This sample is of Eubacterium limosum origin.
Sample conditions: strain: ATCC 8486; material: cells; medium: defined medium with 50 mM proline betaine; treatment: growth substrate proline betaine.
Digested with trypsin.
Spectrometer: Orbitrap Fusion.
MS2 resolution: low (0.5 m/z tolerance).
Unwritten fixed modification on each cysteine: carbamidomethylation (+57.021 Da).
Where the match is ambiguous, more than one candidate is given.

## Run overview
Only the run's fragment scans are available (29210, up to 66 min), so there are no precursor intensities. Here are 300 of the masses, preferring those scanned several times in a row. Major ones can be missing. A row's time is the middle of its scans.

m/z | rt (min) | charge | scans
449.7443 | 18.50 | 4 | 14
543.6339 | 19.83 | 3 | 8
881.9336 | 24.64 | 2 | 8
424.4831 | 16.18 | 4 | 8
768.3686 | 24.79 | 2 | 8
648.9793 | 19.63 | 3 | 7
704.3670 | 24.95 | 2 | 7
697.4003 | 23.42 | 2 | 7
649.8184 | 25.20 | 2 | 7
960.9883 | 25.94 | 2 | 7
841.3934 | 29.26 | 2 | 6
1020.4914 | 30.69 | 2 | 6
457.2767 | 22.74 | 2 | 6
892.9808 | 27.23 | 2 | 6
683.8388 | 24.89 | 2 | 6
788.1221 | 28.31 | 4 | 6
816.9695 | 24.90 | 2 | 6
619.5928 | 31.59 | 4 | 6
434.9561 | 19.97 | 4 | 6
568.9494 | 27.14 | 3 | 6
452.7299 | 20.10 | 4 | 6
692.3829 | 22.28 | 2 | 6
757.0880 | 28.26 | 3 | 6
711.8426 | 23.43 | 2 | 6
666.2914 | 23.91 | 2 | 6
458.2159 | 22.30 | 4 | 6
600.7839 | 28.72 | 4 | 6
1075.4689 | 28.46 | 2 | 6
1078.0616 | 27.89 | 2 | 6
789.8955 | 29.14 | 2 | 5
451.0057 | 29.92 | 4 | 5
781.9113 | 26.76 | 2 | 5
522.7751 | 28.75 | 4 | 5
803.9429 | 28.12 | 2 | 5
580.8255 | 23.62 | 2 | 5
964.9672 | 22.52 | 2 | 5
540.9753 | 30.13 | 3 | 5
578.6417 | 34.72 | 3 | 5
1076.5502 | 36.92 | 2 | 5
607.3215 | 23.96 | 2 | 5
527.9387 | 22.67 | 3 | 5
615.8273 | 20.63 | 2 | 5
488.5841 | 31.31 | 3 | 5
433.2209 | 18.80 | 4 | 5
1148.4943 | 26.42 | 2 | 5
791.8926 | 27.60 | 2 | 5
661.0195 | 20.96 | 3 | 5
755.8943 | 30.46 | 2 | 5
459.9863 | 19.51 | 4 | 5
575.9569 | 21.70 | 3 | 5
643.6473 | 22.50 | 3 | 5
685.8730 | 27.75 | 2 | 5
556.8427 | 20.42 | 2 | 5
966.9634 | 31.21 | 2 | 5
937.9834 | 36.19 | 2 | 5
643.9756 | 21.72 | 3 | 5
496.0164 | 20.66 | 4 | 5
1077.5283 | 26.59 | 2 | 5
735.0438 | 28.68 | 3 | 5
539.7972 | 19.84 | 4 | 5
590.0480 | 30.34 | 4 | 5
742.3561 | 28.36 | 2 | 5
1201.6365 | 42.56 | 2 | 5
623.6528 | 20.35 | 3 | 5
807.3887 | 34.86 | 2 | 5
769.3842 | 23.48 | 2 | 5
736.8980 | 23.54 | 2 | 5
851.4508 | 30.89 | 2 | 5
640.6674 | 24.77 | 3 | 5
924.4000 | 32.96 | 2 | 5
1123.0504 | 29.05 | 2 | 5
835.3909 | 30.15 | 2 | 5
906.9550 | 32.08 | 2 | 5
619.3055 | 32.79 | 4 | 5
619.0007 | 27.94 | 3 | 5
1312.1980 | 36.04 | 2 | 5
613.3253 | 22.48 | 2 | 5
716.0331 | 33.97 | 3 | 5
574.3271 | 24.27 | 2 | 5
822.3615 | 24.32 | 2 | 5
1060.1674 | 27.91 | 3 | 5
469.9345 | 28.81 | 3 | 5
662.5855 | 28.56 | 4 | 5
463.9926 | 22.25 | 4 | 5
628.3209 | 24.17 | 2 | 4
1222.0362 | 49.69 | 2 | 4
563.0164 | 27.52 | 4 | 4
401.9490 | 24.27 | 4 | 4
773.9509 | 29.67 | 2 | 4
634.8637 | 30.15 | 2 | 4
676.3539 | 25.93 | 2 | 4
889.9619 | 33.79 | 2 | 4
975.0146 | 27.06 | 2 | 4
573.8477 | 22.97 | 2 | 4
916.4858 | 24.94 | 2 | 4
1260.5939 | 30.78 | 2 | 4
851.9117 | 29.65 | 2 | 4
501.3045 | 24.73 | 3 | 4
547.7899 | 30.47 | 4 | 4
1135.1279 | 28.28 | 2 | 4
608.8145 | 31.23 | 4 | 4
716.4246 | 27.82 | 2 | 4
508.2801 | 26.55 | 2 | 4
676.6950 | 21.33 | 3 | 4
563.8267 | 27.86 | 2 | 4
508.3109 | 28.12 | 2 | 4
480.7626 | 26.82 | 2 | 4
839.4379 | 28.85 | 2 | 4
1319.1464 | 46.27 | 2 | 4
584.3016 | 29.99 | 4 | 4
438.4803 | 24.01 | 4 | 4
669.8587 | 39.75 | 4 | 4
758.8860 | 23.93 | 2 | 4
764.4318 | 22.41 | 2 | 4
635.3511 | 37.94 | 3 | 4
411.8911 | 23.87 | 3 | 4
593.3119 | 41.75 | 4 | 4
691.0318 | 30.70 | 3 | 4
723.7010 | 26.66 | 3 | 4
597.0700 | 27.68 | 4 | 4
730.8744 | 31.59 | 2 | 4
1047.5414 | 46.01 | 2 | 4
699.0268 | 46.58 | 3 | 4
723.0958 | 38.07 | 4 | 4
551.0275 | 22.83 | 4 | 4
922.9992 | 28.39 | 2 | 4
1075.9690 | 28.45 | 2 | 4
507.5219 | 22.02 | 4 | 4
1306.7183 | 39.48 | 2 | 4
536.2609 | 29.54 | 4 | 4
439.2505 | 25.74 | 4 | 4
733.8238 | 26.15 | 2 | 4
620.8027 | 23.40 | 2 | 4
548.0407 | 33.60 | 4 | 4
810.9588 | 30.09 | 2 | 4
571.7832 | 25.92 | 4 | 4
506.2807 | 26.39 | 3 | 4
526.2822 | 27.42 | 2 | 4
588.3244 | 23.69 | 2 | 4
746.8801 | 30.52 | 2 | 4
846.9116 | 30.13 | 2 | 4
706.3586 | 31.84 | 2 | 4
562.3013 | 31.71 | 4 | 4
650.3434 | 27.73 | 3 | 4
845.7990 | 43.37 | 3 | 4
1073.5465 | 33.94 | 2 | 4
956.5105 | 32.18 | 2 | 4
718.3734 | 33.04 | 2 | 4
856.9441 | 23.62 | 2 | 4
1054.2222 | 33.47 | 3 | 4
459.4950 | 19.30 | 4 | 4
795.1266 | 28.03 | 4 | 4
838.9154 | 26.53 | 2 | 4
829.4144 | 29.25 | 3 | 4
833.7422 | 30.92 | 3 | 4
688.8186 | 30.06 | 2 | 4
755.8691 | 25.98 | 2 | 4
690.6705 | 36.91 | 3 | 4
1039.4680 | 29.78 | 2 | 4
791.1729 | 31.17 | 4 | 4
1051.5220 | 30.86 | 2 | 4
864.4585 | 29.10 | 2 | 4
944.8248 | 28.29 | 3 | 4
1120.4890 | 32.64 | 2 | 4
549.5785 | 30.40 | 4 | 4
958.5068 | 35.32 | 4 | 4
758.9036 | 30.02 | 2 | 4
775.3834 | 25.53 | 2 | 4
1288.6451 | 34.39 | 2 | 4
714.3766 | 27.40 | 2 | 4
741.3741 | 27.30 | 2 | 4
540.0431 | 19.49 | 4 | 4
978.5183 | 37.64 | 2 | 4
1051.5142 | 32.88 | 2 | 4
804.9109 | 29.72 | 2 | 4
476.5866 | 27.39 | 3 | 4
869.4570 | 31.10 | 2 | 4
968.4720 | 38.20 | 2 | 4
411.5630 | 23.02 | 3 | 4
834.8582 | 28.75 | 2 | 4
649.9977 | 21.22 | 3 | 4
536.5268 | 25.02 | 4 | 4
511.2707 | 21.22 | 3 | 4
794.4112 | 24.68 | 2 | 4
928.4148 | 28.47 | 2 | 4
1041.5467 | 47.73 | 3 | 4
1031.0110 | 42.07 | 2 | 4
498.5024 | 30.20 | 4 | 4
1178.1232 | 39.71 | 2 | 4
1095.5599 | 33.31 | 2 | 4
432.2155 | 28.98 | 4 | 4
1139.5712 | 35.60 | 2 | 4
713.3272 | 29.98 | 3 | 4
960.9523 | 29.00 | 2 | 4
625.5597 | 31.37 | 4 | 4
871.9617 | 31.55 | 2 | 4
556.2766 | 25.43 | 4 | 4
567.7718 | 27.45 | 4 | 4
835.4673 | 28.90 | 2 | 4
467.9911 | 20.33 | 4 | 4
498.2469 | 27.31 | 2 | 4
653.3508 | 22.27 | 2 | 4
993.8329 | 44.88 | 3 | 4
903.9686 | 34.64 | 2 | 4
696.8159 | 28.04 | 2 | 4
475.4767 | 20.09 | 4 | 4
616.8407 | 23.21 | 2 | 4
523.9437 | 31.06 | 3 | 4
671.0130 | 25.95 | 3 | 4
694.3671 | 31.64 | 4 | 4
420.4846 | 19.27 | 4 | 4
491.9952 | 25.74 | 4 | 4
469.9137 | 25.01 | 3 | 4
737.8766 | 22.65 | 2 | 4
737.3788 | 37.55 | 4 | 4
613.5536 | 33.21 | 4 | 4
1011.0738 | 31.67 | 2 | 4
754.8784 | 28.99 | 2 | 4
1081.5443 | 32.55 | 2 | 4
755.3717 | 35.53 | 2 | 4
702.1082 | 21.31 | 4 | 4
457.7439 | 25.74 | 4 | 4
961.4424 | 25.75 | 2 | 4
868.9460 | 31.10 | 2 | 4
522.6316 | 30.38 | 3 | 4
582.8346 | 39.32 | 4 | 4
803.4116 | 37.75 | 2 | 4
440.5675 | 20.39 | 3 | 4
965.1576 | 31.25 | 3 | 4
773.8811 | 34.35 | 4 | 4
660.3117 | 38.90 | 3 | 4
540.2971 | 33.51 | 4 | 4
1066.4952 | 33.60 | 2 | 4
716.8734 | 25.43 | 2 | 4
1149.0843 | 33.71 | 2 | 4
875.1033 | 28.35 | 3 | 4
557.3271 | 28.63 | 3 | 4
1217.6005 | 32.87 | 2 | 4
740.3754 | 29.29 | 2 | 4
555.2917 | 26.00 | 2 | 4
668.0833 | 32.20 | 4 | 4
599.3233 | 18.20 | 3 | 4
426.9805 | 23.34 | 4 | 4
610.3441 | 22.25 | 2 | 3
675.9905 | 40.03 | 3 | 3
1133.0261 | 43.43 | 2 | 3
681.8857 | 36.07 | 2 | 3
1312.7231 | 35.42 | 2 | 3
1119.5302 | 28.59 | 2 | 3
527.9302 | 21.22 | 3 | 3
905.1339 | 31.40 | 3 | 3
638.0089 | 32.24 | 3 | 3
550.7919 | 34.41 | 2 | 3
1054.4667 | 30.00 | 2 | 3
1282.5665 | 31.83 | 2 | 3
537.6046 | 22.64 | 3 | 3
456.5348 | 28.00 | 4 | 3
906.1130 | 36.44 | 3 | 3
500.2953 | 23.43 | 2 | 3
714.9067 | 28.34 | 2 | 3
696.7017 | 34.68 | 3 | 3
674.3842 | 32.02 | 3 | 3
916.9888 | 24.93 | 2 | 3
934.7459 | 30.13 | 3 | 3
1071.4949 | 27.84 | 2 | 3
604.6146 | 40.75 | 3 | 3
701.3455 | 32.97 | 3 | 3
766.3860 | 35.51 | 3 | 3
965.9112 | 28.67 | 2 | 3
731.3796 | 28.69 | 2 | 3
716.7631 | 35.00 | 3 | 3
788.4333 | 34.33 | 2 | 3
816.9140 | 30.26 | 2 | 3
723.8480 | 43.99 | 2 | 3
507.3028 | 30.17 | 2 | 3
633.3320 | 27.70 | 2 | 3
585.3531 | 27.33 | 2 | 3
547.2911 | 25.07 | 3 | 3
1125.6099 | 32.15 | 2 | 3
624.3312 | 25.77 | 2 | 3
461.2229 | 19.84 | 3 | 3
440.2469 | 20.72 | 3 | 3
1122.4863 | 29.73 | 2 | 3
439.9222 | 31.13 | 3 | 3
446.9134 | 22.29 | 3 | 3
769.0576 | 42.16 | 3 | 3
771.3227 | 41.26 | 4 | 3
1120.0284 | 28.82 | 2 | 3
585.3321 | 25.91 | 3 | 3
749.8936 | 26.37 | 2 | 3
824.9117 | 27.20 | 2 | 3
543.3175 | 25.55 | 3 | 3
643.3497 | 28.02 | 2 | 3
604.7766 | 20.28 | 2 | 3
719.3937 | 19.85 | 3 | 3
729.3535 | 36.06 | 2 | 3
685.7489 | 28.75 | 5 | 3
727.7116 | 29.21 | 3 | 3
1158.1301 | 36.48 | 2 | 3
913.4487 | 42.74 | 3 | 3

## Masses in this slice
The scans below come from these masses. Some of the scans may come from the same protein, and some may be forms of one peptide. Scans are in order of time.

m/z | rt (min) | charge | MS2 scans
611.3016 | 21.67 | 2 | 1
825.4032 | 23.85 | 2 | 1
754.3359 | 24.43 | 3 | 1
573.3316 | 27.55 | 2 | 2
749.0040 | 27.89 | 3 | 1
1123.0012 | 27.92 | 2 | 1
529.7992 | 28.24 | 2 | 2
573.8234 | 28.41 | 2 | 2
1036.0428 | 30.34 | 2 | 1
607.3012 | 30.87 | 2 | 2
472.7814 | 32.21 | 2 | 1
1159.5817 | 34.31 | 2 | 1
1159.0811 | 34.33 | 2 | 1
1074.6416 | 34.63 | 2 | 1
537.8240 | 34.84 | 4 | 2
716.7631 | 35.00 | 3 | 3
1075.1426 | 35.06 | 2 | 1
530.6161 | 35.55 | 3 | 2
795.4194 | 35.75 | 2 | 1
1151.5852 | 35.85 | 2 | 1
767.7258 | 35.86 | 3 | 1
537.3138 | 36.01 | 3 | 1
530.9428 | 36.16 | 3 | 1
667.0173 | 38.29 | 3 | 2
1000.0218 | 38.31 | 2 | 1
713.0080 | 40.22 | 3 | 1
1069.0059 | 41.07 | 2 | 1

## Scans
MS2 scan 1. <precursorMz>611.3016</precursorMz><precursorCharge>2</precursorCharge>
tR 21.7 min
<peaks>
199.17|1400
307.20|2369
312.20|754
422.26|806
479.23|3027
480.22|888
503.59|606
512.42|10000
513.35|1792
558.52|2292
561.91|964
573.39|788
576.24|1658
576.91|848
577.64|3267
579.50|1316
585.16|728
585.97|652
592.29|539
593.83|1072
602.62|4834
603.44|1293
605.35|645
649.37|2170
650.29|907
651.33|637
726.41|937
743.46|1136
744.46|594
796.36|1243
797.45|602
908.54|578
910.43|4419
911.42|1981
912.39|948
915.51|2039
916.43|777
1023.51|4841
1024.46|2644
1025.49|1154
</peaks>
Assignment: VVINM[Oxidation]GLGDCK
ID confidence: secure
Source protein: Large ribosomal subunit protein uL5 (rplE, A0AAC9QTC4)
Peak identities: [(307.20, "y2"), (422.26, "y3"), (479.23, "y4"), (592.29, "y5"), (649.37, "y6"), (796.36, "y7"), (910.43, "y8"), (1023.51, "y9"), (512.42, "y9++"), (561.91, "y10++"), (199.17, "b2"), (312.20, "b3"), (573.39, "b5"), (743.46, "b7"), (915.51, "b9"), (726.41, "b7-NH3"), (602.62, "p-H2O++"), (480.22, "y4 13C"), (650.29, "y6 13C"), (744.46, "b7 13C"), (797.45, "y7 13C"), (911.42, "y8 13C"), (916.43, "b9 13C"), (1024.46, "y9 13C")]

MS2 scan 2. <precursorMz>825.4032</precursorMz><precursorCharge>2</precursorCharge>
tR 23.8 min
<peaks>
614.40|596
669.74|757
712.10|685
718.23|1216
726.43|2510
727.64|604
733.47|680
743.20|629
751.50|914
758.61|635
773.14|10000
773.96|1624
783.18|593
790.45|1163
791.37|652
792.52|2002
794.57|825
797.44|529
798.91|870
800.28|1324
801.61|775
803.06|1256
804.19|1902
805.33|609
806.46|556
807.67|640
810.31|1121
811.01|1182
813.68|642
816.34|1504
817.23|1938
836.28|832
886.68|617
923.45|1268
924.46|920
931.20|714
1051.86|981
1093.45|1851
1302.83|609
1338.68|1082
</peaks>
Assignment: VVINMGLGDCKDNSK
ID confidence: secure
Source protein: Large ribosomal subunit protein uL5 (rplE, A0AAC9QTC4)
Peak identities: [(751.50, "y6"), (923.45, "y8"), (1093.45, "y10"), (1338.68, "y12"), (726.43, "y13++"), (614.40, "b6"), (1302.83, "b12"), (733.47, "y6-H2O"), (816.34, "p-H2O++"), (924.46, "y8 13C")]

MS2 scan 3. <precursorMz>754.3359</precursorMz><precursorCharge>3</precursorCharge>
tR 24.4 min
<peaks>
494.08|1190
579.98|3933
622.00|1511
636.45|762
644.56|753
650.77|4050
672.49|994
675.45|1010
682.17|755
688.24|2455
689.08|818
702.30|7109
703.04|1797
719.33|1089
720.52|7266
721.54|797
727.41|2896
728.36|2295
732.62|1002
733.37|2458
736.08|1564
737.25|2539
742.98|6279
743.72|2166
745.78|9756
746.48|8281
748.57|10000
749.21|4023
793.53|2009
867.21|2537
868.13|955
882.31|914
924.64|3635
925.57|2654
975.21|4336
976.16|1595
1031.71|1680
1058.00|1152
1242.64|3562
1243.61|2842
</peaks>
Assignment: QALTDM[Oxidation]DQAIGDGDHGINMSR
ID confidence: probable
Source protein: phosphoenolpyruvate--glycerone phosphotransferase (B2M23_14010, A0AAC9W3Y5)
Peak identities: [(579.98, "y11++"), (636.45, "y12++"), (736.08, "y14++"), (793.53, "y15++"), (867.21, "y16++"), (924.64, "y17++"), (975.21, "y18++"), (650.77, "y18+++"), (1031.71, "y19++"), (688.24, "y19+++"), (682.17, "y19-H2O+++"), (1058.00, "y20-H2O++"), (748.57, "p-H2O+++")]

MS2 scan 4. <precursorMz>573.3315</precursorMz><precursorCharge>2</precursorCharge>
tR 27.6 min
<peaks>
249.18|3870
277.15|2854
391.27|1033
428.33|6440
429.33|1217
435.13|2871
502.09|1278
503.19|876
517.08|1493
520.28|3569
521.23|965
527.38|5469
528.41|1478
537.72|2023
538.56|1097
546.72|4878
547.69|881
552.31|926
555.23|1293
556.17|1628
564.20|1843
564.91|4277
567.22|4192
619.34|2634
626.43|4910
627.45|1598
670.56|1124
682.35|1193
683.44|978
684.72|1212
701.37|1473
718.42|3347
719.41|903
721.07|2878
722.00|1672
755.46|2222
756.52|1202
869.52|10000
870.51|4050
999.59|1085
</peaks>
Assignment: YLNEVVPALK
ID confidence: secure
Source protein: Large ribosomal subunit protein uL5 (rplE, A0AAC9QTC4)
Peak identities: [(428.33, "y4"), (527.38, "y5"), (626.43, "y6"), (755.46, "y7"), (869.52, "y8"), (277.15, "b2"), (391.27, "b3"), (520.28, "b4"), (619.34, "b5"), (718.42, "b6"), (999.59, "b9"), (701.37, "b6-NH3"), (249.18, "a2"), (564.20, "p-H2O++"), (429.33, "y4 13C"), (521.23, "b4 13C"), (528.41, "y5 13C"), (627.45, "y6 13C"), (719.41, "b6 13C"), (756.52, "y7 13C"), (870.51, "y8 13C")]

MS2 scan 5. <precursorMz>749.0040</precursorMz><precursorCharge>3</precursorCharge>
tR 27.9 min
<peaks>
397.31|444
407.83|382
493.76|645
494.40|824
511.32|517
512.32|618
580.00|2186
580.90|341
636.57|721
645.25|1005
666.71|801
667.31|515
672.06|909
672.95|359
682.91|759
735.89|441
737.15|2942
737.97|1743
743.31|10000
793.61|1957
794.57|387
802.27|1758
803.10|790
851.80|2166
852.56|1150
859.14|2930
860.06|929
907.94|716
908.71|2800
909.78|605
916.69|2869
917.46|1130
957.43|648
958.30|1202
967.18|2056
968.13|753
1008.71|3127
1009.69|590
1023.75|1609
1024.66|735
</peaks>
Against scan 3, the neutral mass is about 16.00 Da lighter. Recurring here: scan 3's y11++, y12++, y14++ and y15++. Moved by the same mass, divided by the ion's charge: that scan's y16++ to 859.14, y17++ to 916.69, y18++ to 967.18, y18+++ to 645.25, y19++ to 1023.75.
Assignment: QALTDMDQAIGDGDHGINMSR
ID confidence: secure
Source protein: phosphoenolpyruvate--glycerone phosphotransferase (B2M23_14010, A0AAC9W3Y5)
Peak identities: [(407.83, "y7++"), (493.76, "y9++"), (580.00, "y11++"), (636.57, "y12++"), (672.06, "y13++"), (735.89, "y14++"), (793.61, "y15++"), (859.14, "y16++"), (916.69, "y17++"), (967.18, "y18++"), (645.25, "y18+++"), (1023.75, "y19++"), (397.31, "b4-NH3"), (511.32, "b5-H2O"), (512.32, "b5-NH3"), (957.43, "b9-NH3"), (743.31, "p-H2O+++")]

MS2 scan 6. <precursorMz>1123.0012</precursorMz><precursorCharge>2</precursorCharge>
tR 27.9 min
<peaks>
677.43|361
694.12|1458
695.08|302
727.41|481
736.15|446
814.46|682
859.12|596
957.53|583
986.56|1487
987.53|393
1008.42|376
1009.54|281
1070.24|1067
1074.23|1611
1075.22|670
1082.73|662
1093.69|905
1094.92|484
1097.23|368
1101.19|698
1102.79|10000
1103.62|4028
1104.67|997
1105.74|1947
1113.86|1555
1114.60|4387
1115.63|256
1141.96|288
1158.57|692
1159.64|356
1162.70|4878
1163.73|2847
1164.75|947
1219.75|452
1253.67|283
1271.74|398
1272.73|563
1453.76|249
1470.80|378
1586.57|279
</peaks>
Assignment: QALTDMDQAIGDGDHGINMSR
ID confidence: probable
Source protein: phosphoenolpyruvate--glycerone phosphotransferase (B2M23_14010, A0AAC9W3Y5)
Peak identities: [(677.43, "y6"), (814.46, "y7"), (986.56, "y9"), (1158.57, "y11"), (1271.74, "y12"), (1470.80, "y14"), (736.15, "y14++"), (859.12, "y16++"), (1253.67, "y12-H2O"), (1453.76, "y14-NH3"), (957.53, "b9-NH3"), (1113.86, "p-H2O++"), (987.53, "y9 13C"), (1159.64, "y11 13C")]

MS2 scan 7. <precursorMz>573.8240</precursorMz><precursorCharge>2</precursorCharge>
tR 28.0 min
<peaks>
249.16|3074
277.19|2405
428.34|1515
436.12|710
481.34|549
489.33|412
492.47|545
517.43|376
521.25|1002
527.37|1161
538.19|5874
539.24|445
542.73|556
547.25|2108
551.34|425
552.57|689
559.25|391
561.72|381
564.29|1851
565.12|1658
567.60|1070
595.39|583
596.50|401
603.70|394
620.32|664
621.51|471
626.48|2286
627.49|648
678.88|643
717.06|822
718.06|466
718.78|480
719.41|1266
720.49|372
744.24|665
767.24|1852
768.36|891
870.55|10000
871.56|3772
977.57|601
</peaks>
Compared with scan 4, the neutral mass is about 0.98 Da heavier. The peaks in common include scan 4's b2, y4, y5 and y6.
Assignment: YLN[Deamidated]EVVPALK
ID confidence: probable
Source protein: Large ribosomal subunit protein uL5 (rplE, A0AAC9QTC4)
Peak identities: [(428.34, "y4"), (527.37, "y5"), (626.48, "y6"), (870.55, "y8"), (492.47, "y9++"), (277.19, "b2"), (521.25, "b4"), (620.32, "b5"), (719.41, "b6"), (249.16, "a2"), (627.49, "y6 13C"), (720.49, "b6 13C"), (871.56, "y8 13C")]

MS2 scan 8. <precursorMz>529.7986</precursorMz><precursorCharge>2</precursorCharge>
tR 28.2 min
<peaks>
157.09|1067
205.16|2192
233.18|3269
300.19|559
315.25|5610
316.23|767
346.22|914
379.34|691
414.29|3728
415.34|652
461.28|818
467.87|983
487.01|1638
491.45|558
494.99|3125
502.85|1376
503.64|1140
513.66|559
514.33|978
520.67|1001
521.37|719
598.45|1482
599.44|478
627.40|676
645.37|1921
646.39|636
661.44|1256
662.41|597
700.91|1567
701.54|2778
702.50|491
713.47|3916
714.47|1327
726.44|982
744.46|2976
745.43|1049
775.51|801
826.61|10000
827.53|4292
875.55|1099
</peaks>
Assignment: TMLDAIVPAK
ID confidence: secure
Source protein: phosphoenolpyruvate--glycerone phosphotransferase (B2M23_14010, A0AAC9W3Y5)
Peak identities: [(315.25, "y3"), (414.29, "y4"), (598.45, "y6"), (713.47, "y7"), (826.61, "y8"), (233.18, "b2"), (346.22, "b3"), (461.28, "b4"), (645.37, "b6"), (744.46, "b7"), (514.33, "b5-H2O"), (627.40, "b6-H2O"), (726.44, "b7-H2O"), (205.16, "a2"), (520.67, "p-H2O++"), (415.34, "y4 13C"), (599.44, "y6 13C"), (646.39, "b6 13C"), (714.47, "y7 13C"), (745.43, "b7 13C"), (827.53, "y8 13C")]

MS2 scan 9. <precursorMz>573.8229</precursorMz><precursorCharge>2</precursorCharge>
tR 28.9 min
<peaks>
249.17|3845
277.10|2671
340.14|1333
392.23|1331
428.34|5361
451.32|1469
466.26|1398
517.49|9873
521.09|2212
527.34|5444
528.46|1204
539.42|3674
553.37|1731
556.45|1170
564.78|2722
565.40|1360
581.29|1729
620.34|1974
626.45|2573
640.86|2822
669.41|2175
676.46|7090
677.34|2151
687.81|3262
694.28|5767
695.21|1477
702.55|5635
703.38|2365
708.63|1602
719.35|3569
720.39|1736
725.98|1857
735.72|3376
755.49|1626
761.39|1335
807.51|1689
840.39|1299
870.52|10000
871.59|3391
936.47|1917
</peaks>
The same precursor as scan 7. Shared peaks include that scan's b2, b4, b5, b6, y4, y5, y6 and y8.
Assignment: YLN[Deamidated]EVVPALK
ID confidence: secure
Source protein: Large ribosomal subunit protein uL5 (rplE, A0AAC9QTC4)
Peak identities: [(428.34, "y4"), (527.34, "y5"), (626.45, "y6"), (755.49, "y7"), (870.52, "y8"), (277.10, "b2"), (392.23, "b3"), (521.09, "b4"), (620.34, "b5"), (719.35, "b6"), (249.17, "a2"), (564.78, "p-H2O++"), (528.46, "y5 13C"), (720.39, "b6 13C"), (871.59, "y8 13C")]

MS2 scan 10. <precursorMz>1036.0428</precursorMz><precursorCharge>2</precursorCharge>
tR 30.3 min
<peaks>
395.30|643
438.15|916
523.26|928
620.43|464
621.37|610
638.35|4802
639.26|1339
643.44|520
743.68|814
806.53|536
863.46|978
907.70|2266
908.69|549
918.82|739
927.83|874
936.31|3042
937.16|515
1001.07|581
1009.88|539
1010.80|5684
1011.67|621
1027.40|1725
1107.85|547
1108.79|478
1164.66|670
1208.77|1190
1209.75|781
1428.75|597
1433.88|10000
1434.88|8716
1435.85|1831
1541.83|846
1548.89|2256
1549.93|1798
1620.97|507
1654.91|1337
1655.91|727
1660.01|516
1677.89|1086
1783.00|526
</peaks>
Assignment: SIGHQDPGATSITYLIQAAK
ID confidence: secure
Source protein: phosphoenolpyruvate--glycerone phosphotransferase (B2M23_14010, A0AAC9W3Y5)
Peak identities: [(643.44, "y6"), (806.53, "y7"), (1107.85, "y10"), (1208.77, "y11"), (1433.88, "y14"), (1548.89, "y15"), (936.31, "y18++"), (395.30, "b4"), (523.26, "b5"), (638.35, "b6"), (863.46, "b9"), (1164.66, "b12"), (1428.75, "b14"), (1541.83, "b15"), (1654.91, "b16"), (1783.00, "b17"), (1660.01, "y16-NH3"), (620.43, "b6-H2O"), (621.37, "b6-NH3"), (907.70, "y8 or y17++"), (1027.40, "p-H2O++"), (639.26, "b6 13C"), (1108.79, "y10 13C"), (1209.75, "y11 13C"), (1434.88, "y14 13C"), (1549.93, "y15 13C"), (1655.91, "b16 13C")]

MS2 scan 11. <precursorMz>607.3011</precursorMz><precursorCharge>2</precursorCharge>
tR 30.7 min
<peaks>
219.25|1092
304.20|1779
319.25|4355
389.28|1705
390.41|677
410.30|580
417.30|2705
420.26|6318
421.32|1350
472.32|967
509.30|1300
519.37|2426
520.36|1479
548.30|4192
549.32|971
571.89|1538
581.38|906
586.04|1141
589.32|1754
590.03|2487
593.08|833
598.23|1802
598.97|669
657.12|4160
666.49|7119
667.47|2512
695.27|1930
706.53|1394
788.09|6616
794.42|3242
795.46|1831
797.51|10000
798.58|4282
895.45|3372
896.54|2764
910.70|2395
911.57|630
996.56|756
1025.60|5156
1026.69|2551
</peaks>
Assignment: GMDIMFVTTAK
ID confidence: secure
Source protein: Large ribosomal subunit protein uL5 (rplE, A0AAC9QTC4)
Peak identities: [(319.25, "y3"), (420.26, "y4"), (519.37, "y5"), (666.49, "y6"), (797.51, "y7"), (910.70, "y8"), (1025.60, "y9"), (304.20, "b3"), (417.30, "b4"), (548.30, "b5"), (695.27, "b6"), (794.42, "b7"), (895.45, "b8"), (996.56, "b9"), (389.28, "a4"), (598.23, "p-H2O++"), (421.32, "y4 13C"), (549.32, "b5 13C"), (667.47, "y6 13C"), (795.46, "b7 13C"), (798.58, "y7 13C"), (911.57, "y8 13C"), (1026.69, "y9 13C")]

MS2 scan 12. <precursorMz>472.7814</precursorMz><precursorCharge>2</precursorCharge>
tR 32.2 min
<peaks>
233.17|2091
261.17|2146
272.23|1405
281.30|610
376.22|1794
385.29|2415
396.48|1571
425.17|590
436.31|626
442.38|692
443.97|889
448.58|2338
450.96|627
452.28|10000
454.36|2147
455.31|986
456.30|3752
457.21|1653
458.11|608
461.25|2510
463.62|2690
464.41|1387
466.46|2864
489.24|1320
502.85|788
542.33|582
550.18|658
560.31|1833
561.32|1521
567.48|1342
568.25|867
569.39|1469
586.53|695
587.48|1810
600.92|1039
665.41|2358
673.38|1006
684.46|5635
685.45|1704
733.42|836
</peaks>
Assignment: LFN[Deamidated]IALPR
ID confidence: secure
Source protein: Large ribosomal subunit protein uL5 (rplE, A0AAC9QTC4)
Peak identities: [(272.23, "y2"), (385.29, "y3"), (456.30, "y4"), (569.39, "y5"), (684.46, "y6"), (261.17, "b2"), (376.22, "b3"), (489.24, "b4"), (560.31, "b5"), (673.38, "b6"), (542.33, "b5-H2O"), (233.17, "a2"), (461.25, "a4"), (685.45, "y6 13C")]

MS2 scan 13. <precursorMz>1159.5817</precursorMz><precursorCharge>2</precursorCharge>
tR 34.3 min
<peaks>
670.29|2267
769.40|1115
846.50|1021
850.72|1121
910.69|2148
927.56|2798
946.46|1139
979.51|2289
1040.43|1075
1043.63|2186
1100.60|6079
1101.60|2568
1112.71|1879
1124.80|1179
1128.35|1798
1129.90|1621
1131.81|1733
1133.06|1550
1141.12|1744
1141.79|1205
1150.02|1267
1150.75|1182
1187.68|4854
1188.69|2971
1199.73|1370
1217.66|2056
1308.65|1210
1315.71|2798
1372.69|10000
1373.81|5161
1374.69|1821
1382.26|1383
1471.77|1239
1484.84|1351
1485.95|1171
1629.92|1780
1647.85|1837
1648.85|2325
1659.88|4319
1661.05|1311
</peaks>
Assignment: GVGMTLVSTVGGASGPLYGTAFM[Oxidation]K isolated at M+1
ID confidence: probable
Source protein: phosphoenolpyruvate--glycerone phosphotransferase (B2M23_14010, A0AAC9W3Y5)
Peak identities: [(670.29, "y6"), (946.46, "y8"), (1043.63, "y9"), (1100.60, "y10"), (1187.68, "y11"), (1315.71, "y13"), (1372.69, "y14"), (1471.77, "y15"), (1659.88, "y17"), (846.50, "b9"), (1217.66, "b14"), (1484.84, "b17"), (1647.85, "b18"), (927.56, "b10-H2O"), (1112.71, "b13-H2O"), (1199.73, "b14-H2O"), (1629.92, "b18-H2O"), (1150.02, "p-H2O++"), (1101.60, "y10 13C"), (1188.69, "y11 13C"), (1373.81, "y14 13C"), (1485.95, "b17 13C"), (1648.85, "b18 13C"), (1661.05, "y17 13C")]

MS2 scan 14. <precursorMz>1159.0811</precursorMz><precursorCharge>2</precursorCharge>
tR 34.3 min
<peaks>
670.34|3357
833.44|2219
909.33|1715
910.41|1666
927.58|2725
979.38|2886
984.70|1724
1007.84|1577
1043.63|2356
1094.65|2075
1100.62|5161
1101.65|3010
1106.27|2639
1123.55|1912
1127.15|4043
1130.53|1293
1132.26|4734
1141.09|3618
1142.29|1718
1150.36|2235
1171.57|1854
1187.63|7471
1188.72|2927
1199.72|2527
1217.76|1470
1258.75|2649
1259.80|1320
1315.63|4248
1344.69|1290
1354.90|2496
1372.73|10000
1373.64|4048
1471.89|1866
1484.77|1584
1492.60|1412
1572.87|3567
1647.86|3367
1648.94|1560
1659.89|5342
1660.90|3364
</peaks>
Assignment: GVGMTLVSTVGGASGPLYGTAFM[Oxidation]K
ID confidence: probable
Source protein: phosphoenolpyruvate--glycerone phosphotransferase (B2M23_14010, A0AAC9W3Y5)
Peak identities: [(670.34, "y6"), (833.44, "y7"), (1043.63, "y9"), (1100.62, "y10"), (1187.63, "y11"), (1258.75, "y12"), (1315.63, "y13"), (1372.73, "y14"), (1471.89, "y15"), (1572.87, "y16"), (1659.89, "y17"), (1217.76, "b14"), (1484.77, "b17"), (1647.86, "b18"), (927.58, "b10-H2O"), (984.70, "b11-H2O"), (1199.72, "b14-H2O"), (1130.53, "b13 or y23++"), (1150.36, "p-H2O++"), (1101.65, "y10 13C"), (1188.72, "y11 13C"), (1259.80, "y12 13C"), (1373.64, "y14 13C"), (1648.94, "b18 13C"), (1660.90, "y17 13C")]

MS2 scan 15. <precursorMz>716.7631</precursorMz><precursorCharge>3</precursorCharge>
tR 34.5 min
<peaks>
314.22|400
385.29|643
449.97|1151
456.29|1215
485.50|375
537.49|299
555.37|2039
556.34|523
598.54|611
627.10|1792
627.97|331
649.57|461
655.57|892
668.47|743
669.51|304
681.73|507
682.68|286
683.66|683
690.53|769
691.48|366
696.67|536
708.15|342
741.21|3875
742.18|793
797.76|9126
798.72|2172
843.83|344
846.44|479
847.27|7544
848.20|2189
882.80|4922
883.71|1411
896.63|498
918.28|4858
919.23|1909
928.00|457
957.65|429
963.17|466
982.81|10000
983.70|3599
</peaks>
Assignment: ALEAAVIDLGIIAGQRPIVTK
ID confidence: secure
Source protein: Large ribosomal subunit protein uL5 (rplE, A0AAC9QTC4)
Peak identities: [(449.97, "y8++"), (485.50, "y9++"), (598.54, "y11++"), (627.10, "y12++"), (683.66, "y13++"), (741.21, "y14++"), (797.76, "y15++"), (847.27, "y16++"), (882.80, "y17++"), (918.28, "y18++"), (982.81, "y19++"), (655.57, "y19+++"), (314.22, "b3"), (385.29, "b4"), (456.29, "b5"), (555.37, "b6"), (668.47, "b7"), (896.63, "b9"), (556.34, "b6 13C"), (669.51, "b7 13C")]

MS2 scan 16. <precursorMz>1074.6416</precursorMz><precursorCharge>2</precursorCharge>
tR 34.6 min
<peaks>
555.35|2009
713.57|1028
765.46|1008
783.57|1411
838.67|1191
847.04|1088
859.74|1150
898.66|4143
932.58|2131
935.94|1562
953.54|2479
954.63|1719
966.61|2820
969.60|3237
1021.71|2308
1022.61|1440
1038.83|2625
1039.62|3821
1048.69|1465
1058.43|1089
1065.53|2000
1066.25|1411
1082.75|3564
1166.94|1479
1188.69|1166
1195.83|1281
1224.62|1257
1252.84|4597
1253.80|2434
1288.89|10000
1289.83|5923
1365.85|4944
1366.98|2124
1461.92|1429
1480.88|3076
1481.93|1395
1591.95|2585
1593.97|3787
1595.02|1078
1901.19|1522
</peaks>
Assignment: ALEAAVIDLGIIAGQRPIVTK
ID confidence: secure
Source protein: Large ribosomal subunit protein uL5 (rplE, A0AAC9QTC4)
Peak identities: [(713.57, "y6"), (898.66, "y8"), (969.60, "y9"), (1082.75, "y10"), (1195.83, "y11"), (1252.84, "y12"), (1365.85, "y13"), (1480.88, "y14"), (1593.97, "y15"), (847.04, "y16++"), (1039.62, "y20++"), (555.35, "b6"), (783.57, "b8"), (953.54, "b10"), (1591.95, "b16"), (1901.19, "b19"), (765.46, "b8-H2O"), (1048.69, "b11-H2O"), (1065.53, "p-H2O++"), (954.63, "b10 13C"), (1253.80, "y12 13C"), (1366.98, "y13 13C"), (1481.93, "y14 13C"), (1595.02, "y15 13C")]

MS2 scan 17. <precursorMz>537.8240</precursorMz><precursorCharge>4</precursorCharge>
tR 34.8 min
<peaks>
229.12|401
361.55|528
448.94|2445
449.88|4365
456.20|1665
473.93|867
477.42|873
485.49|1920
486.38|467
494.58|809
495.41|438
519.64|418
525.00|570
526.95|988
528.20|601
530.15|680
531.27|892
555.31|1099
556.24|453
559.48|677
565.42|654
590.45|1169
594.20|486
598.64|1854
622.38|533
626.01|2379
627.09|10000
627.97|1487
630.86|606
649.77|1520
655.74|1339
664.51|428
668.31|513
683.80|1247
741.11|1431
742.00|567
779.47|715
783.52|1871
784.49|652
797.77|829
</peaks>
The same neutral mass as scan 15, in a different charge state and at about the same time. Shared peaks include that scan's y8++, y9++, y11++, y12++, y13++, y14++, y15++ and y19+++.
Assignment: ALEAAVIDLGIIAGQRPIVTK
ID confidence: secure
Source protein: Large ribosomal subunit protein uL5 (rplE, A0AAC9QTC4)
Peak identities: [(449.88, "y8++"), (485.49, "y9++"), (598.64, "y11++"), (627.09, "y12++"), (683.80, "y13++"), (741.11, "y14++"), (494.58, "y14+++"), (797.77, "y15++"), (655.74, "y19+++"), (456.20, "b5"), (555.31, "b6"), (668.31, "b7"), (783.52, "b8"), (448.94, "b9++"), (477.42, "b10++"), (590.45, "b12++"), (626.01, "b13++"), (525.00, "b11-H2O++"), (556.24, "b6 13C"), (784.49, "b8 13C")]

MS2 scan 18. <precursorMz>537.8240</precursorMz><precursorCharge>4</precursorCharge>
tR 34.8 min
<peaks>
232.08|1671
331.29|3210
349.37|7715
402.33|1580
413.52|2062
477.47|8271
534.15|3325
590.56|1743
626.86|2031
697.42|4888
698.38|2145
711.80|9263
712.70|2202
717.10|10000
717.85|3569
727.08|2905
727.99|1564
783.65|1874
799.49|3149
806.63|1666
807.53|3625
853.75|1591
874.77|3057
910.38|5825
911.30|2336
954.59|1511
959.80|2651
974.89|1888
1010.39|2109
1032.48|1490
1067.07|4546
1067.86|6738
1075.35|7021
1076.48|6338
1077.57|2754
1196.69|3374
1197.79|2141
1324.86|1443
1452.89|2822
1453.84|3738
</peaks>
The same precursor as scan 17 and at about the same time. The peaks in common include scan 17's b8, b10++, b12++ and y12++.
Assignment: ALEAAVIDLGIIAGQRPIVTK
ID confidence: uncertain
Source protein: Large ribosomal subunit protein uL5 (rplE, A0AAC9QTC4), if the peptide is right
Peak identities: [(626.86, "y12++"), (783.65, "b8"), (477.47, "b10++"), (534.15, "b11++"), (590.56, "b12++")]

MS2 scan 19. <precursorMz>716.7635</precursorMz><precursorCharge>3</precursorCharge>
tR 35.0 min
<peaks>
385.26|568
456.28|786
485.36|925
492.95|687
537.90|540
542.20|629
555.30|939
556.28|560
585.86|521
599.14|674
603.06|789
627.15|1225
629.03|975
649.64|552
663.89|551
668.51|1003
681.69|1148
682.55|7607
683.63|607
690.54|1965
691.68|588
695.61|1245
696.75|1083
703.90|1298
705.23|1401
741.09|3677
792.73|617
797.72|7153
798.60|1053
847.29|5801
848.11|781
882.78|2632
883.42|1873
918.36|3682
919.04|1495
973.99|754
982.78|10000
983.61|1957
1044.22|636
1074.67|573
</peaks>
The same precursor as scan 15. The peaks in common include that scan's y9++, y12++, y14++, y15++, y16++, y17++, y18++ and y19++.
Assignment: ALEAAVIDLGIIAGQRPIVTK
ID confidence: secure
Source protein: Large ribosomal subunit protein uL5 (rplE, A0AAC9QTC4)
Peak identities: [(485.36, "y9++"), (542.20, "y10++"), (627.15, "y12++"), (741.09, "y14++"), (797.72, "y15++"), (847.29, "y16++"), (882.78, "y17++"), (918.36, "y18++"), (982.78, "y19++"), (385.26, "b4"), (456.28, "b5"), (555.30, "b6"), (668.51, "b7"), (695.61, "y6-H2O")]

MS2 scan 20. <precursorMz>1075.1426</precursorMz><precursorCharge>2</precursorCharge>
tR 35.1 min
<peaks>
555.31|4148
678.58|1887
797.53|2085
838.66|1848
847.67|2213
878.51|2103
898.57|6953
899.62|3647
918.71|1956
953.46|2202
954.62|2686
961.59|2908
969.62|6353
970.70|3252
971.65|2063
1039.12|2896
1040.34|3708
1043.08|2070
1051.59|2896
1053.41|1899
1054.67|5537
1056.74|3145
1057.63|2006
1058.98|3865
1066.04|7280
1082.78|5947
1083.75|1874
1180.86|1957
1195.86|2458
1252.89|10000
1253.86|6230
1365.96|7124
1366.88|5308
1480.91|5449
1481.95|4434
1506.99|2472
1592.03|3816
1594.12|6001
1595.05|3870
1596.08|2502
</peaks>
Assignment: ALEAAVIDLGIIAGQRPIVTK isolated at M+1
ID confidence: secure
Source protein: Large ribosomal subunit protein uL5 (rplE, A0AAC9QTC4)
Peak identities: [(898.57, "y8"), (969.62, "y9"), (1082.78, "y10"), (1195.86, "y11"), (1252.89, "y12"), (1365.96, "y13"), (1480.91, "y14"), (1594.12, "y15"), (797.53, "y15++"), (1039.12, "y20++"), (555.31, "b6"), (953.46, "b10"), (1592.03, "b16"), (878.51, "b9-H2O"), (1066.04, "p-H2O++"), (899.62, "y8 13C"), (970.70, "y9 13C"), (1083.75, "y10 13C"), (1253.86, "y12 13C"), (1366.88, "y13 13C"), (1481.95, "y14 13C"), (1595.05, "y15 13C")]

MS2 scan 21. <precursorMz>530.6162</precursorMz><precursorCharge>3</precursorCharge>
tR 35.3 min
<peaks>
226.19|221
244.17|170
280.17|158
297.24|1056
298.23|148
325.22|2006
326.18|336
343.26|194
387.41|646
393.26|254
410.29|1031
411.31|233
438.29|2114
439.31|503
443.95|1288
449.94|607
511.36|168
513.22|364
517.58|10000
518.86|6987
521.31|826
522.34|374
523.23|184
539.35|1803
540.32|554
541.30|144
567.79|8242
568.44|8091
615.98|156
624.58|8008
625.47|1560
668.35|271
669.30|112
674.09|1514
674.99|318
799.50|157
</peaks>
Assignment: ENVLTFIHLFNDK
ID confidence: secure
Source protein: phosphoenolpyruvate--glycerone phosphotransferase (B2M23_14010, A0AAC9W3Y5)
Peak identities: [(387.41, "y6++"), (443.95, "y7++"), (517.58, "y8++"), (567.79, "y9++"), (624.58, "y10++"), (674.09, "y11++"), (449.94, "y11+++"), (226.19, "b2-H2O"), (325.22, "b3-H2O"), (438.29, "b4-H2O"), (539.35, "b5-H2O")]

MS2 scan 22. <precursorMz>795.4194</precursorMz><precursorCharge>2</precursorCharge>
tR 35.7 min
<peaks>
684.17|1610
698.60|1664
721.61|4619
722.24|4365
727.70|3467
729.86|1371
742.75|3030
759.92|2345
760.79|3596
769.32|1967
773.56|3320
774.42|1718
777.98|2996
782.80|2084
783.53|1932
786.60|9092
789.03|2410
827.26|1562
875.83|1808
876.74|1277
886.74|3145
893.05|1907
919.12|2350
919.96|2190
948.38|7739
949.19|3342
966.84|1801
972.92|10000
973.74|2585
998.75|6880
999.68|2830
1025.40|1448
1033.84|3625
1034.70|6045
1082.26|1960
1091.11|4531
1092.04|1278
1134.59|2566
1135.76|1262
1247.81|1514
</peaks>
Assignment: ENVLTFIHLFNDK
ID confidence: secure
Source protein: phosphoenolpyruvate--glycerone phosphotransferase (B2M23_14010, A0AAC9W3Y5)
Peak identities: [(773.56, "y6"), (886.74, "y7"), (1033.84, "y8"), (1134.59, "y9"), (1247.81, "y10"), (786.60, "p-H2O++"), (774.42, "y6 13C"), (1135.76, "y9 13C")]

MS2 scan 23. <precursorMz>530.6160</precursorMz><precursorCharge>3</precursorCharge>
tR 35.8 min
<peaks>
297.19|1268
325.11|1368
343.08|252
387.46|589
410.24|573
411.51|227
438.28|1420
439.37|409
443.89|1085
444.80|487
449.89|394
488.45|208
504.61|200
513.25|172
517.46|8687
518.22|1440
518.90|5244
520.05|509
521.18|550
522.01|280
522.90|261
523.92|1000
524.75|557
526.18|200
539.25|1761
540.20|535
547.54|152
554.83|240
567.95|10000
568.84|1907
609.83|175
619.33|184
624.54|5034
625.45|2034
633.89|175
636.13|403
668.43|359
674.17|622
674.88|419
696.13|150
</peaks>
The same precursor as scan 21 and at about the same time. Recurring here: scan 21's y7++, y8++, y9++ and y10++.
Assignment: ENVLTFIHLFNDK
ID confidence: secure
Source protein: phosphoenolpyruvate--glycerone phosphotransferase (B2M23_14010, A0AAC9W3Y5)
Peak identities: [(443.89, "y7++"), (517.46, "y8++"), (567.95, "y9++"), (624.54, "y10++"), (343.08, "b3"), (325.11, "b3-H2O"), (438.28, "b4-H2O"), (539.25, "b5-H2O"), (439.37, "b4-H2O 13C")]

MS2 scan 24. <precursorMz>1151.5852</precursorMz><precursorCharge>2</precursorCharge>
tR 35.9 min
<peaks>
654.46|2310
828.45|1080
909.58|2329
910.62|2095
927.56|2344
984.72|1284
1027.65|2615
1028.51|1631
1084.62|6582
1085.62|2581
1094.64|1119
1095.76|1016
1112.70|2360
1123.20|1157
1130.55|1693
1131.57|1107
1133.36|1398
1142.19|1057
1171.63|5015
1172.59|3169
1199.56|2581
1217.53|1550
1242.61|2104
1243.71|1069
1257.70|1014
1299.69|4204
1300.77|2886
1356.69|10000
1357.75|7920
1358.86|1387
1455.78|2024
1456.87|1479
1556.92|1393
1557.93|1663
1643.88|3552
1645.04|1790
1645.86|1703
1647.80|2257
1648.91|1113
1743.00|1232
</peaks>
Assignment: GVGMTLVSTVGGASGPLYGTAFMK isolated at M+1
ID confidence: probable
Source protein: phosphoenolpyruvate--glycerone phosphotransferase (B2M23_14010, A0AAC9W3Y5)
Peak identities: [(654.46, "y6"), (1027.65, "y9"), (1084.62, "y10"), (1171.63, "y11"), (1242.61, "y12"), (1299.69, "y13"), (1356.69, "y14"), (1455.78, "y15"), (1556.92, "y16"), (1643.88, "y17"), (1743.00, "y18"), (1130.55, "b13"), (1217.53, "b14"), (1647.80, "b18"), (828.45, "b9-H2O"), (927.56, "b10-H2O"), (1112.70, "b13-H2O"), (1199.56, "b14-H2O"), (1142.19, "p-H2O++"), (1028.51, "y9 13C"), (1085.62, "y10 13C"), (1131.57, "b13 13C"), (1172.59, "y11 13C"), (1243.71, "y12 13C"), (1300.77, "y13 13C"), (1357.75, "y14 13C"), (1456.87, "y15 13C"), (1557.93, "y16 13C"), (1645.04, "y17 13C"), (1648.91, "b18 13C")]

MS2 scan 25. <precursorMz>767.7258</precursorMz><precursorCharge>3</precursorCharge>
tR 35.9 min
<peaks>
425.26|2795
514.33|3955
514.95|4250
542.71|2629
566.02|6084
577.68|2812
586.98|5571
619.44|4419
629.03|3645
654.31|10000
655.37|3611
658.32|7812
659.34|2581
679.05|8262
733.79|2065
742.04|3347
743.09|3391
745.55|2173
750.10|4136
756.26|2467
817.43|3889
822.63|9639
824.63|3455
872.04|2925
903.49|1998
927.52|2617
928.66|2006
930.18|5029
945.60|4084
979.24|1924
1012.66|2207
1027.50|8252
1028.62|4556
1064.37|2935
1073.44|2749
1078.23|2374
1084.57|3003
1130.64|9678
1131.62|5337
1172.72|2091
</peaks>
Against scan 14, the neutral mass is about 15.99 Da lighter. Shifted by that mass: that scan's y6 to 654.31, y7 to 817.43, y9 to 1027.50, y10 to 1084.57.
Assignment: GVGMTLVSTVGGASGPLYGTAFMK
ID confidence: secure
Source protein: phosphoenolpyruvate--glycerone phosphotransferase (B2M23_14010, A0AAC9W3Y5)
Peak identities: [(425.26, "y3"), (654.31, "y6"), (817.43, "y7"), (1027.50, "y9"), (514.33, "y9++"), (1084.57, "y10"), (542.71, "y10++"), (679.05, "y14++"), (822.63, "y17++"), (872.04, "y18++"), (979.24, "y20++"), (1073.44, "y22++"), (658.32, "b7"), (945.60, "b10"), (1130.64, "b13"), (566.02, "b13++"), (743.09, "b17++"), (824.63, "b18++"), (903.49, "b20++"), (1012.66, "b22++"), (1078.23, "b23++"), (927.52, "b10-H2O"), (629.03, "b15-H2O++"), (930.18, "b21-H2O++"), (655.37, "y6 13C"), (659.34, "b7 13C"), (1028.62, "y9 13C"), (1131.62, "b13 13C")]

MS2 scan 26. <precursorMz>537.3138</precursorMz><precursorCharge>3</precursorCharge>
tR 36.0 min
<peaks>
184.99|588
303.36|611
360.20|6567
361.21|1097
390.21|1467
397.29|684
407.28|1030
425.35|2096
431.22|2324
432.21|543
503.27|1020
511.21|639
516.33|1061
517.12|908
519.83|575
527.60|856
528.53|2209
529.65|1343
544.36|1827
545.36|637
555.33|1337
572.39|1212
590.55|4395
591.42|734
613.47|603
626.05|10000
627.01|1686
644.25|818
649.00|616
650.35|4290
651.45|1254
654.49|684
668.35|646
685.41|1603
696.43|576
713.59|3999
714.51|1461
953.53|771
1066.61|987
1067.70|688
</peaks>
Compared with scan 17, the neutral mass is about 538.35 Da lighter. The peaks in common include that scan's b6, b7, b12++ and b13++. Shifted by that mass, divided by the ion's charge: that scan's y15++ to 528.53 (y10++ here).
Assignment: ALEAAVIDLGIIAGQR
ID confidence: secure
Source protein: Large ribosomal subunit protein uL5 (rplE, A0AAC9QTC4)
Peak identities: [(303.36, "y2"), (360.20, "y3"), (431.22, "y4"), (544.36, "y5"), (528.53, "y10++"), (613.47, "y12++"), (649.00, "y13++"), (713.59, "y14++"), (184.99, "b2"), (555.33, "b6"), (668.35, "b7"), (953.53, "b10"), (1066.61, "b11"), (590.55, "b12++"), (626.05, "b13++"), (654.49, "b14++"), (696.43, "y7-H2O"), (650.35, "b7-H2O"), (361.21, "y3 13C"), (432.21, "y4 13C"), (545.36, "y5 13C"), (651.45, "b7-H2O 13C"), (1067.70, "b11 13C")]

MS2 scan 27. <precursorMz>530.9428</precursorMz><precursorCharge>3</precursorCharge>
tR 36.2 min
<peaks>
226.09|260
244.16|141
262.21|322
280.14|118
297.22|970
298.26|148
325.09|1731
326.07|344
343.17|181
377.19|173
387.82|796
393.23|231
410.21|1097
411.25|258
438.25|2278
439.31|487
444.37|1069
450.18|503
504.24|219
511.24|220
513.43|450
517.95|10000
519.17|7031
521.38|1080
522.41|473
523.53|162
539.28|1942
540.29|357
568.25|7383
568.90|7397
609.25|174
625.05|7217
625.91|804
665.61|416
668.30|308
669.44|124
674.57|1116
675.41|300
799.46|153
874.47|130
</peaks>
Against scan 21, the neutral mass is about 0.98 Da heavier. The peaks in common include scan 21's y6++, y7++, y8++, y9++, y10++, y11++ and y11+++.
Assignment: ENVLTFIHLFN[Deamidated]DK
ID confidence: secure
Source protein: phosphoenolpyruvate--glycerone phosphotransferase (B2M23_14010, A0AAC9W3Y5)
Peak identities: [(262.21, "y2"), (387.82, "y6++"), (444.37, "y7++"), (517.95, "y8++"), (568.25, "y9++"), (625.05, "y10++"), (674.57, "y11++"), (450.18, "y11+++"), (343.17, "b3"), (226.09, "b2-H2O"), (325.09, "b3-H2O"), (438.25, "b4-H2O"), (539.28, "b5-H2O")]

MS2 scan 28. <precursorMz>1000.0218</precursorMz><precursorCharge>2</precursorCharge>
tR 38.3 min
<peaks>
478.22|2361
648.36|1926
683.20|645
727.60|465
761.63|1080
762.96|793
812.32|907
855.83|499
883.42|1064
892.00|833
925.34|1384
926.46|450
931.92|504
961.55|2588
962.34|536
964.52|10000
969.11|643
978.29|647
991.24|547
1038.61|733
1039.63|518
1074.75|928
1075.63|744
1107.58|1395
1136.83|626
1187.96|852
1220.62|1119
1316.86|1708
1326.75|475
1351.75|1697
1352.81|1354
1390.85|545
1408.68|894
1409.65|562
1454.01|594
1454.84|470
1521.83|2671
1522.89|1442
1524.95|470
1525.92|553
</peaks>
Assignment: TDEEAHELLSLLGLPYAK
ID confidence: secure
Source protein: Large ribosomal subunit protein uL5 (rplE, A0AAC9QTC4)
Peak identities: [(478.22, "y4"), (648.36, "y6"), (961.55, "y9"), (1074.75, "y10"), (1187.96, "y11"), (1316.86, "y12"), (1454.01, "y13"), (727.60, "y13++"), (1524.95, "y14"), (762.96, "y14++"), (683.20, "b6"), (812.32, "b7"), (925.34, "b8"), (1038.61, "b9"), (1351.75, "b12"), (1408.68, "b13"), (1521.83, "b14"), (1107.58, "b10-H2O"), (1220.62, "b11-H2O"), (1390.85, "b13-H2O"), (761.63, "y7 or b14++"), (991.24, "p-H2O++"), (926.46, "b8 13C"), (1039.63, "b9 13C"), (1075.63, "y10 13C"), (1352.81, "b12 13C"), (1409.65, "b13 13C"), (1454.84, "y13 13C"), (1522.89, "b14 13C"), (1525.92, "y14 13C")]

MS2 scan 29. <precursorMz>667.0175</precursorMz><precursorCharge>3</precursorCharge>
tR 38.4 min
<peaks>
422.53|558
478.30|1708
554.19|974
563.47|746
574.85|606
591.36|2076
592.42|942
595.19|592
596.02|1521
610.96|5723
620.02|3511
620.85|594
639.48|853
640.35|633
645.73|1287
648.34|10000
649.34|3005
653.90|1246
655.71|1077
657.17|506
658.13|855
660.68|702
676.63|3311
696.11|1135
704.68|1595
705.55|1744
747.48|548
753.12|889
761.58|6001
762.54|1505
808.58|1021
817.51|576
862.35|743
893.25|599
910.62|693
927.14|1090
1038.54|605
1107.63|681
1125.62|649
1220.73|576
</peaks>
Same neutral mass as scan 28, in a different charge state and at about the same time. Recurring here: scan 28's b9, y4 and y6.
Assignment: TDEEAHELLSLLGLPYAK
ID confidence: probable
Source protein: Large ribosomal subunit protein uL5 (rplE, A0AAC9QTC4)
Peak identities: [(478.30, "y4"), (591.36, "y5"), (648.34, "y6"), (1038.54, "b9"), (1125.62, "b10"), (563.47, "b10++"), (620.02, "b11++"), (676.63, "b12++"), (704.68, "b13++"), (927.14, "b17++"), (1107.63, "b10-H2O"), (554.19, "b10-H2O++"), (1220.73, "b11-H2O"), (610.96, "b11-H2O++"), (696.11, "b13-H2O++"), (761.58, "y7 or b14++"), (592.42, "y5 13C"), (649.34, "y6 13C")]

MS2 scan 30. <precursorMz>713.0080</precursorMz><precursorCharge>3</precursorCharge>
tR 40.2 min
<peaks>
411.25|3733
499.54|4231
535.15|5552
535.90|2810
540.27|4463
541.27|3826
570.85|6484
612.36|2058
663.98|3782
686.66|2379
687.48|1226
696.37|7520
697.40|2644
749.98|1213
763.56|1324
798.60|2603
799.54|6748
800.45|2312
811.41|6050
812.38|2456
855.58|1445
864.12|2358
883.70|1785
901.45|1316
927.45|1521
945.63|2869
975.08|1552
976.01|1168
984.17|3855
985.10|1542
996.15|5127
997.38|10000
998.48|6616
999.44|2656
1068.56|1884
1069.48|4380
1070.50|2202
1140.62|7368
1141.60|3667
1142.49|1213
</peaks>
Assignment: GIADALADAEAAAWDGVEYTK
ID confidence: secure
Source protein: phosphoenolpyruvate--glycerone phosphotransferase (B2M23_14010, A0AAC9W3Y5)
Peak identities: [(411.25, "y3"), (540.27, "y4"), (696.37, "y6"), (811.41, "y7"), (997.38, "y8"), (1068.56, "y9"), (763.56, "y14++"), (855.58, "y16++"), (984.17, "y19++"), (612.36, "b7"), (927.45, "b10"), (1069.48, "b12"), (1140.62, "b13"), (663.98, "b14++"), (749.98, "b16++"), (799.54, "b17++"), (864.12, "b18++"), (945.63, "b19++"), (996.15, "b20++"), (975.08, "y19-H2O++"), (499.54, "b11++ or y8++"), (697.40, "y6 13C"), (812.38, "y7 13C"), (1070.50, "b12 13C"), (1141.60, "b13 13C")]

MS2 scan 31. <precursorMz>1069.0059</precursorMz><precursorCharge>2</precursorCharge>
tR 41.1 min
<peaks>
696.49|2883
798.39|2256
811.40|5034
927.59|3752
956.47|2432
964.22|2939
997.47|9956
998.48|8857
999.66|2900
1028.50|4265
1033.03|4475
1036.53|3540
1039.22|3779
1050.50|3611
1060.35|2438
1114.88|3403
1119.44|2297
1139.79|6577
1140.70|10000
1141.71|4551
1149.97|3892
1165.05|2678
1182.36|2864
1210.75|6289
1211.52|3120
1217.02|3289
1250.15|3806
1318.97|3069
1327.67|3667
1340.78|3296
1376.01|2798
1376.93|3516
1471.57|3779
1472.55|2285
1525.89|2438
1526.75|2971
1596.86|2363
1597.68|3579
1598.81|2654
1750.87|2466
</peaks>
The same neutral mass as scan 30, in a different charge state. Recurring here: scan 30's b10, b13, y6, y7 and y8.
Assignment: GIADALADAEAAAWDGVEYTK
ID confidence: probable
Source protein: phosphoenolpyruvate--glycerone phosphotransferase (B2M23_14010, A0AAC9W3Y5)
Peak identities: [(696.49, "y6"), (811.40, "y7"), (997.47, "y8"), (1139.79, "y10"), (1210.75, "y11"), (1525.89, "y14"), (1596.86, "y15"), (798.39, "b9"), (927.59, "b10"), (1140.70, "b13"), (1597.68, "b17"), (1060.35, "p-H2O++"), (1141.71, "b13 13C"), (1598.81, "b17 13C")]

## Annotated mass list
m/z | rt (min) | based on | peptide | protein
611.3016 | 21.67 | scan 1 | VVINM[Oxidation]GLGDCK | rplE
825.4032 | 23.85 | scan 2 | VVINMGLGDCKDNSK | rplE
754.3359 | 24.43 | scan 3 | QALTDM[Oxidation]DQAIGDGDHGINMSR | phosphoenolpyruvate--glycerone phosphotransferase (A0AAC9W3Y5)
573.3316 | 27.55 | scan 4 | YLNEVVPALK | rplE
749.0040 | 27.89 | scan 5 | QALTDMDQAIGDGDHGINMSR | phosphoenolpyruvate--glycerone phosphotransferase (A0AAC9W3Y5)
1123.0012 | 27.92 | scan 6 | QALTDMDQAIGDGDHGINMSR | phosphoenolpyruvate--glycerone phosphotransferase (A0AAC9W3Y5)
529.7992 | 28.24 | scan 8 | TMLDAIVPAK | phosphoenolpyruvate--glycerone phosphotransferase (A0AAC9W3Y5)
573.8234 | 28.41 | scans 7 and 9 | YLN[Deamidated]EVVPALK | rplE
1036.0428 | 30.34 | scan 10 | SIGHQDPGATSITYLIQAAK | phosphoenolpyruvate--glycerone phosphotransferase (A0AAC9W3Y5)
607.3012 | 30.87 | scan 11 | GMDIMFVTTAK | rplE
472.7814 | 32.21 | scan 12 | LFN[Deamidated]IALPR | rplE
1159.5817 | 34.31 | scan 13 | GVGMTLVSTVGGASGPLYGTAFM[Oxidation]K isolated at M+1 | phosphoenolpyruvate--glycerone phosphotransferase (A0AAC9W3Y5)
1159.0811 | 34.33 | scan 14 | GVGMTLVSTVGGASGPLYGTAFM[Oxidation]K | phosphoenolpyruvate--glycerone phosphotransferase (A0AAC9W3Y5)
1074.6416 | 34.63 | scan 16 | ALEAAVIDLGIIAGQRPIVTK | rplE
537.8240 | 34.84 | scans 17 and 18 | ALEAAVIDLGIIAGQRPIVTK | rplE
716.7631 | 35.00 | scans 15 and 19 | ALEAAVIDLGIIAGQRPIVTK | rplE
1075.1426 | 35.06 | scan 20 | ALEAAVIDLGIIAGQRPIVTK isolated at M+1 | rplE
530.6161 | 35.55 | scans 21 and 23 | ENVLTFIHLFNDK | phosphoenolpyruvate--glycerone phosphotransferase (A0AAC9W3Y5)
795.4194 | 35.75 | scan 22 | ENVLTFIHLFNDK | phosphoenolpyruvate--glycerone phosphotransferase (A0AAC9W3Y5)
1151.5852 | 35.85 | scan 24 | GVGMTLVSTVGGASGPLYGTAFMK isolated at M+1 | phosphoenolpyruvate--glycerone phosphotransferase (A0AAC9W3Y5)
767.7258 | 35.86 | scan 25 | GVGMTLVSTVGGASGPLYGTAFMK | phosphoenolpyruvate--glycerone phosphotransferase (A0AAC9W3Y5)
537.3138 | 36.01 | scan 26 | ALEAAVIDLGIIAGQR | rplE
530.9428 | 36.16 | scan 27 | ENVLTFIHLFN[Deamidated]DK | phosphoenolpyruvate--glycerone phosphotransferase (A0AAC9W3Y5)
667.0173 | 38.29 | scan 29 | TDEEAHELLSLLGLPYAK | rplE
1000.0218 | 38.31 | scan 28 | TDEEAHELLSLLGLPYAK | rplE
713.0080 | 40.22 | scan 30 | GIADALADAEAAAWDGVEYTK | phosphoenolpyruvate--glycerone phosphotransferase (A0AAC9W3Y5)
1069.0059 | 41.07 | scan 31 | GIADALADAEAAAWDGVEYTK | phosphoenolpyruvate--glycerone phosphotransferase (A0AAC9W3Y5)

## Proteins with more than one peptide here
- Scans 1, 2, 4, 7, 9, 11, 12, 15, 16, 17, 19, 20, 26, 28 and 29: 8 peptides of Large ribosomal subunit protein uL5 (rplE, A0AAC9QTC4). These scans cover residues 8-17, 34-69, 103-110 and 151-179 of its 179 residues. Scan 18 may belong here too.
- Scans 3, 5, 6, 8, 10, 13, 14, 21, 22, 23, 24, 25, 27, 30 and 31: 6 peptides of phosphoenolpyruvate--glycerone phosphotransferase (B2M23_14010, A0AAC9W3Y5). These scans cover residues 6-18, 24-44, 67-90, 129-138, 150-170 and 186-205 of its 213 residues.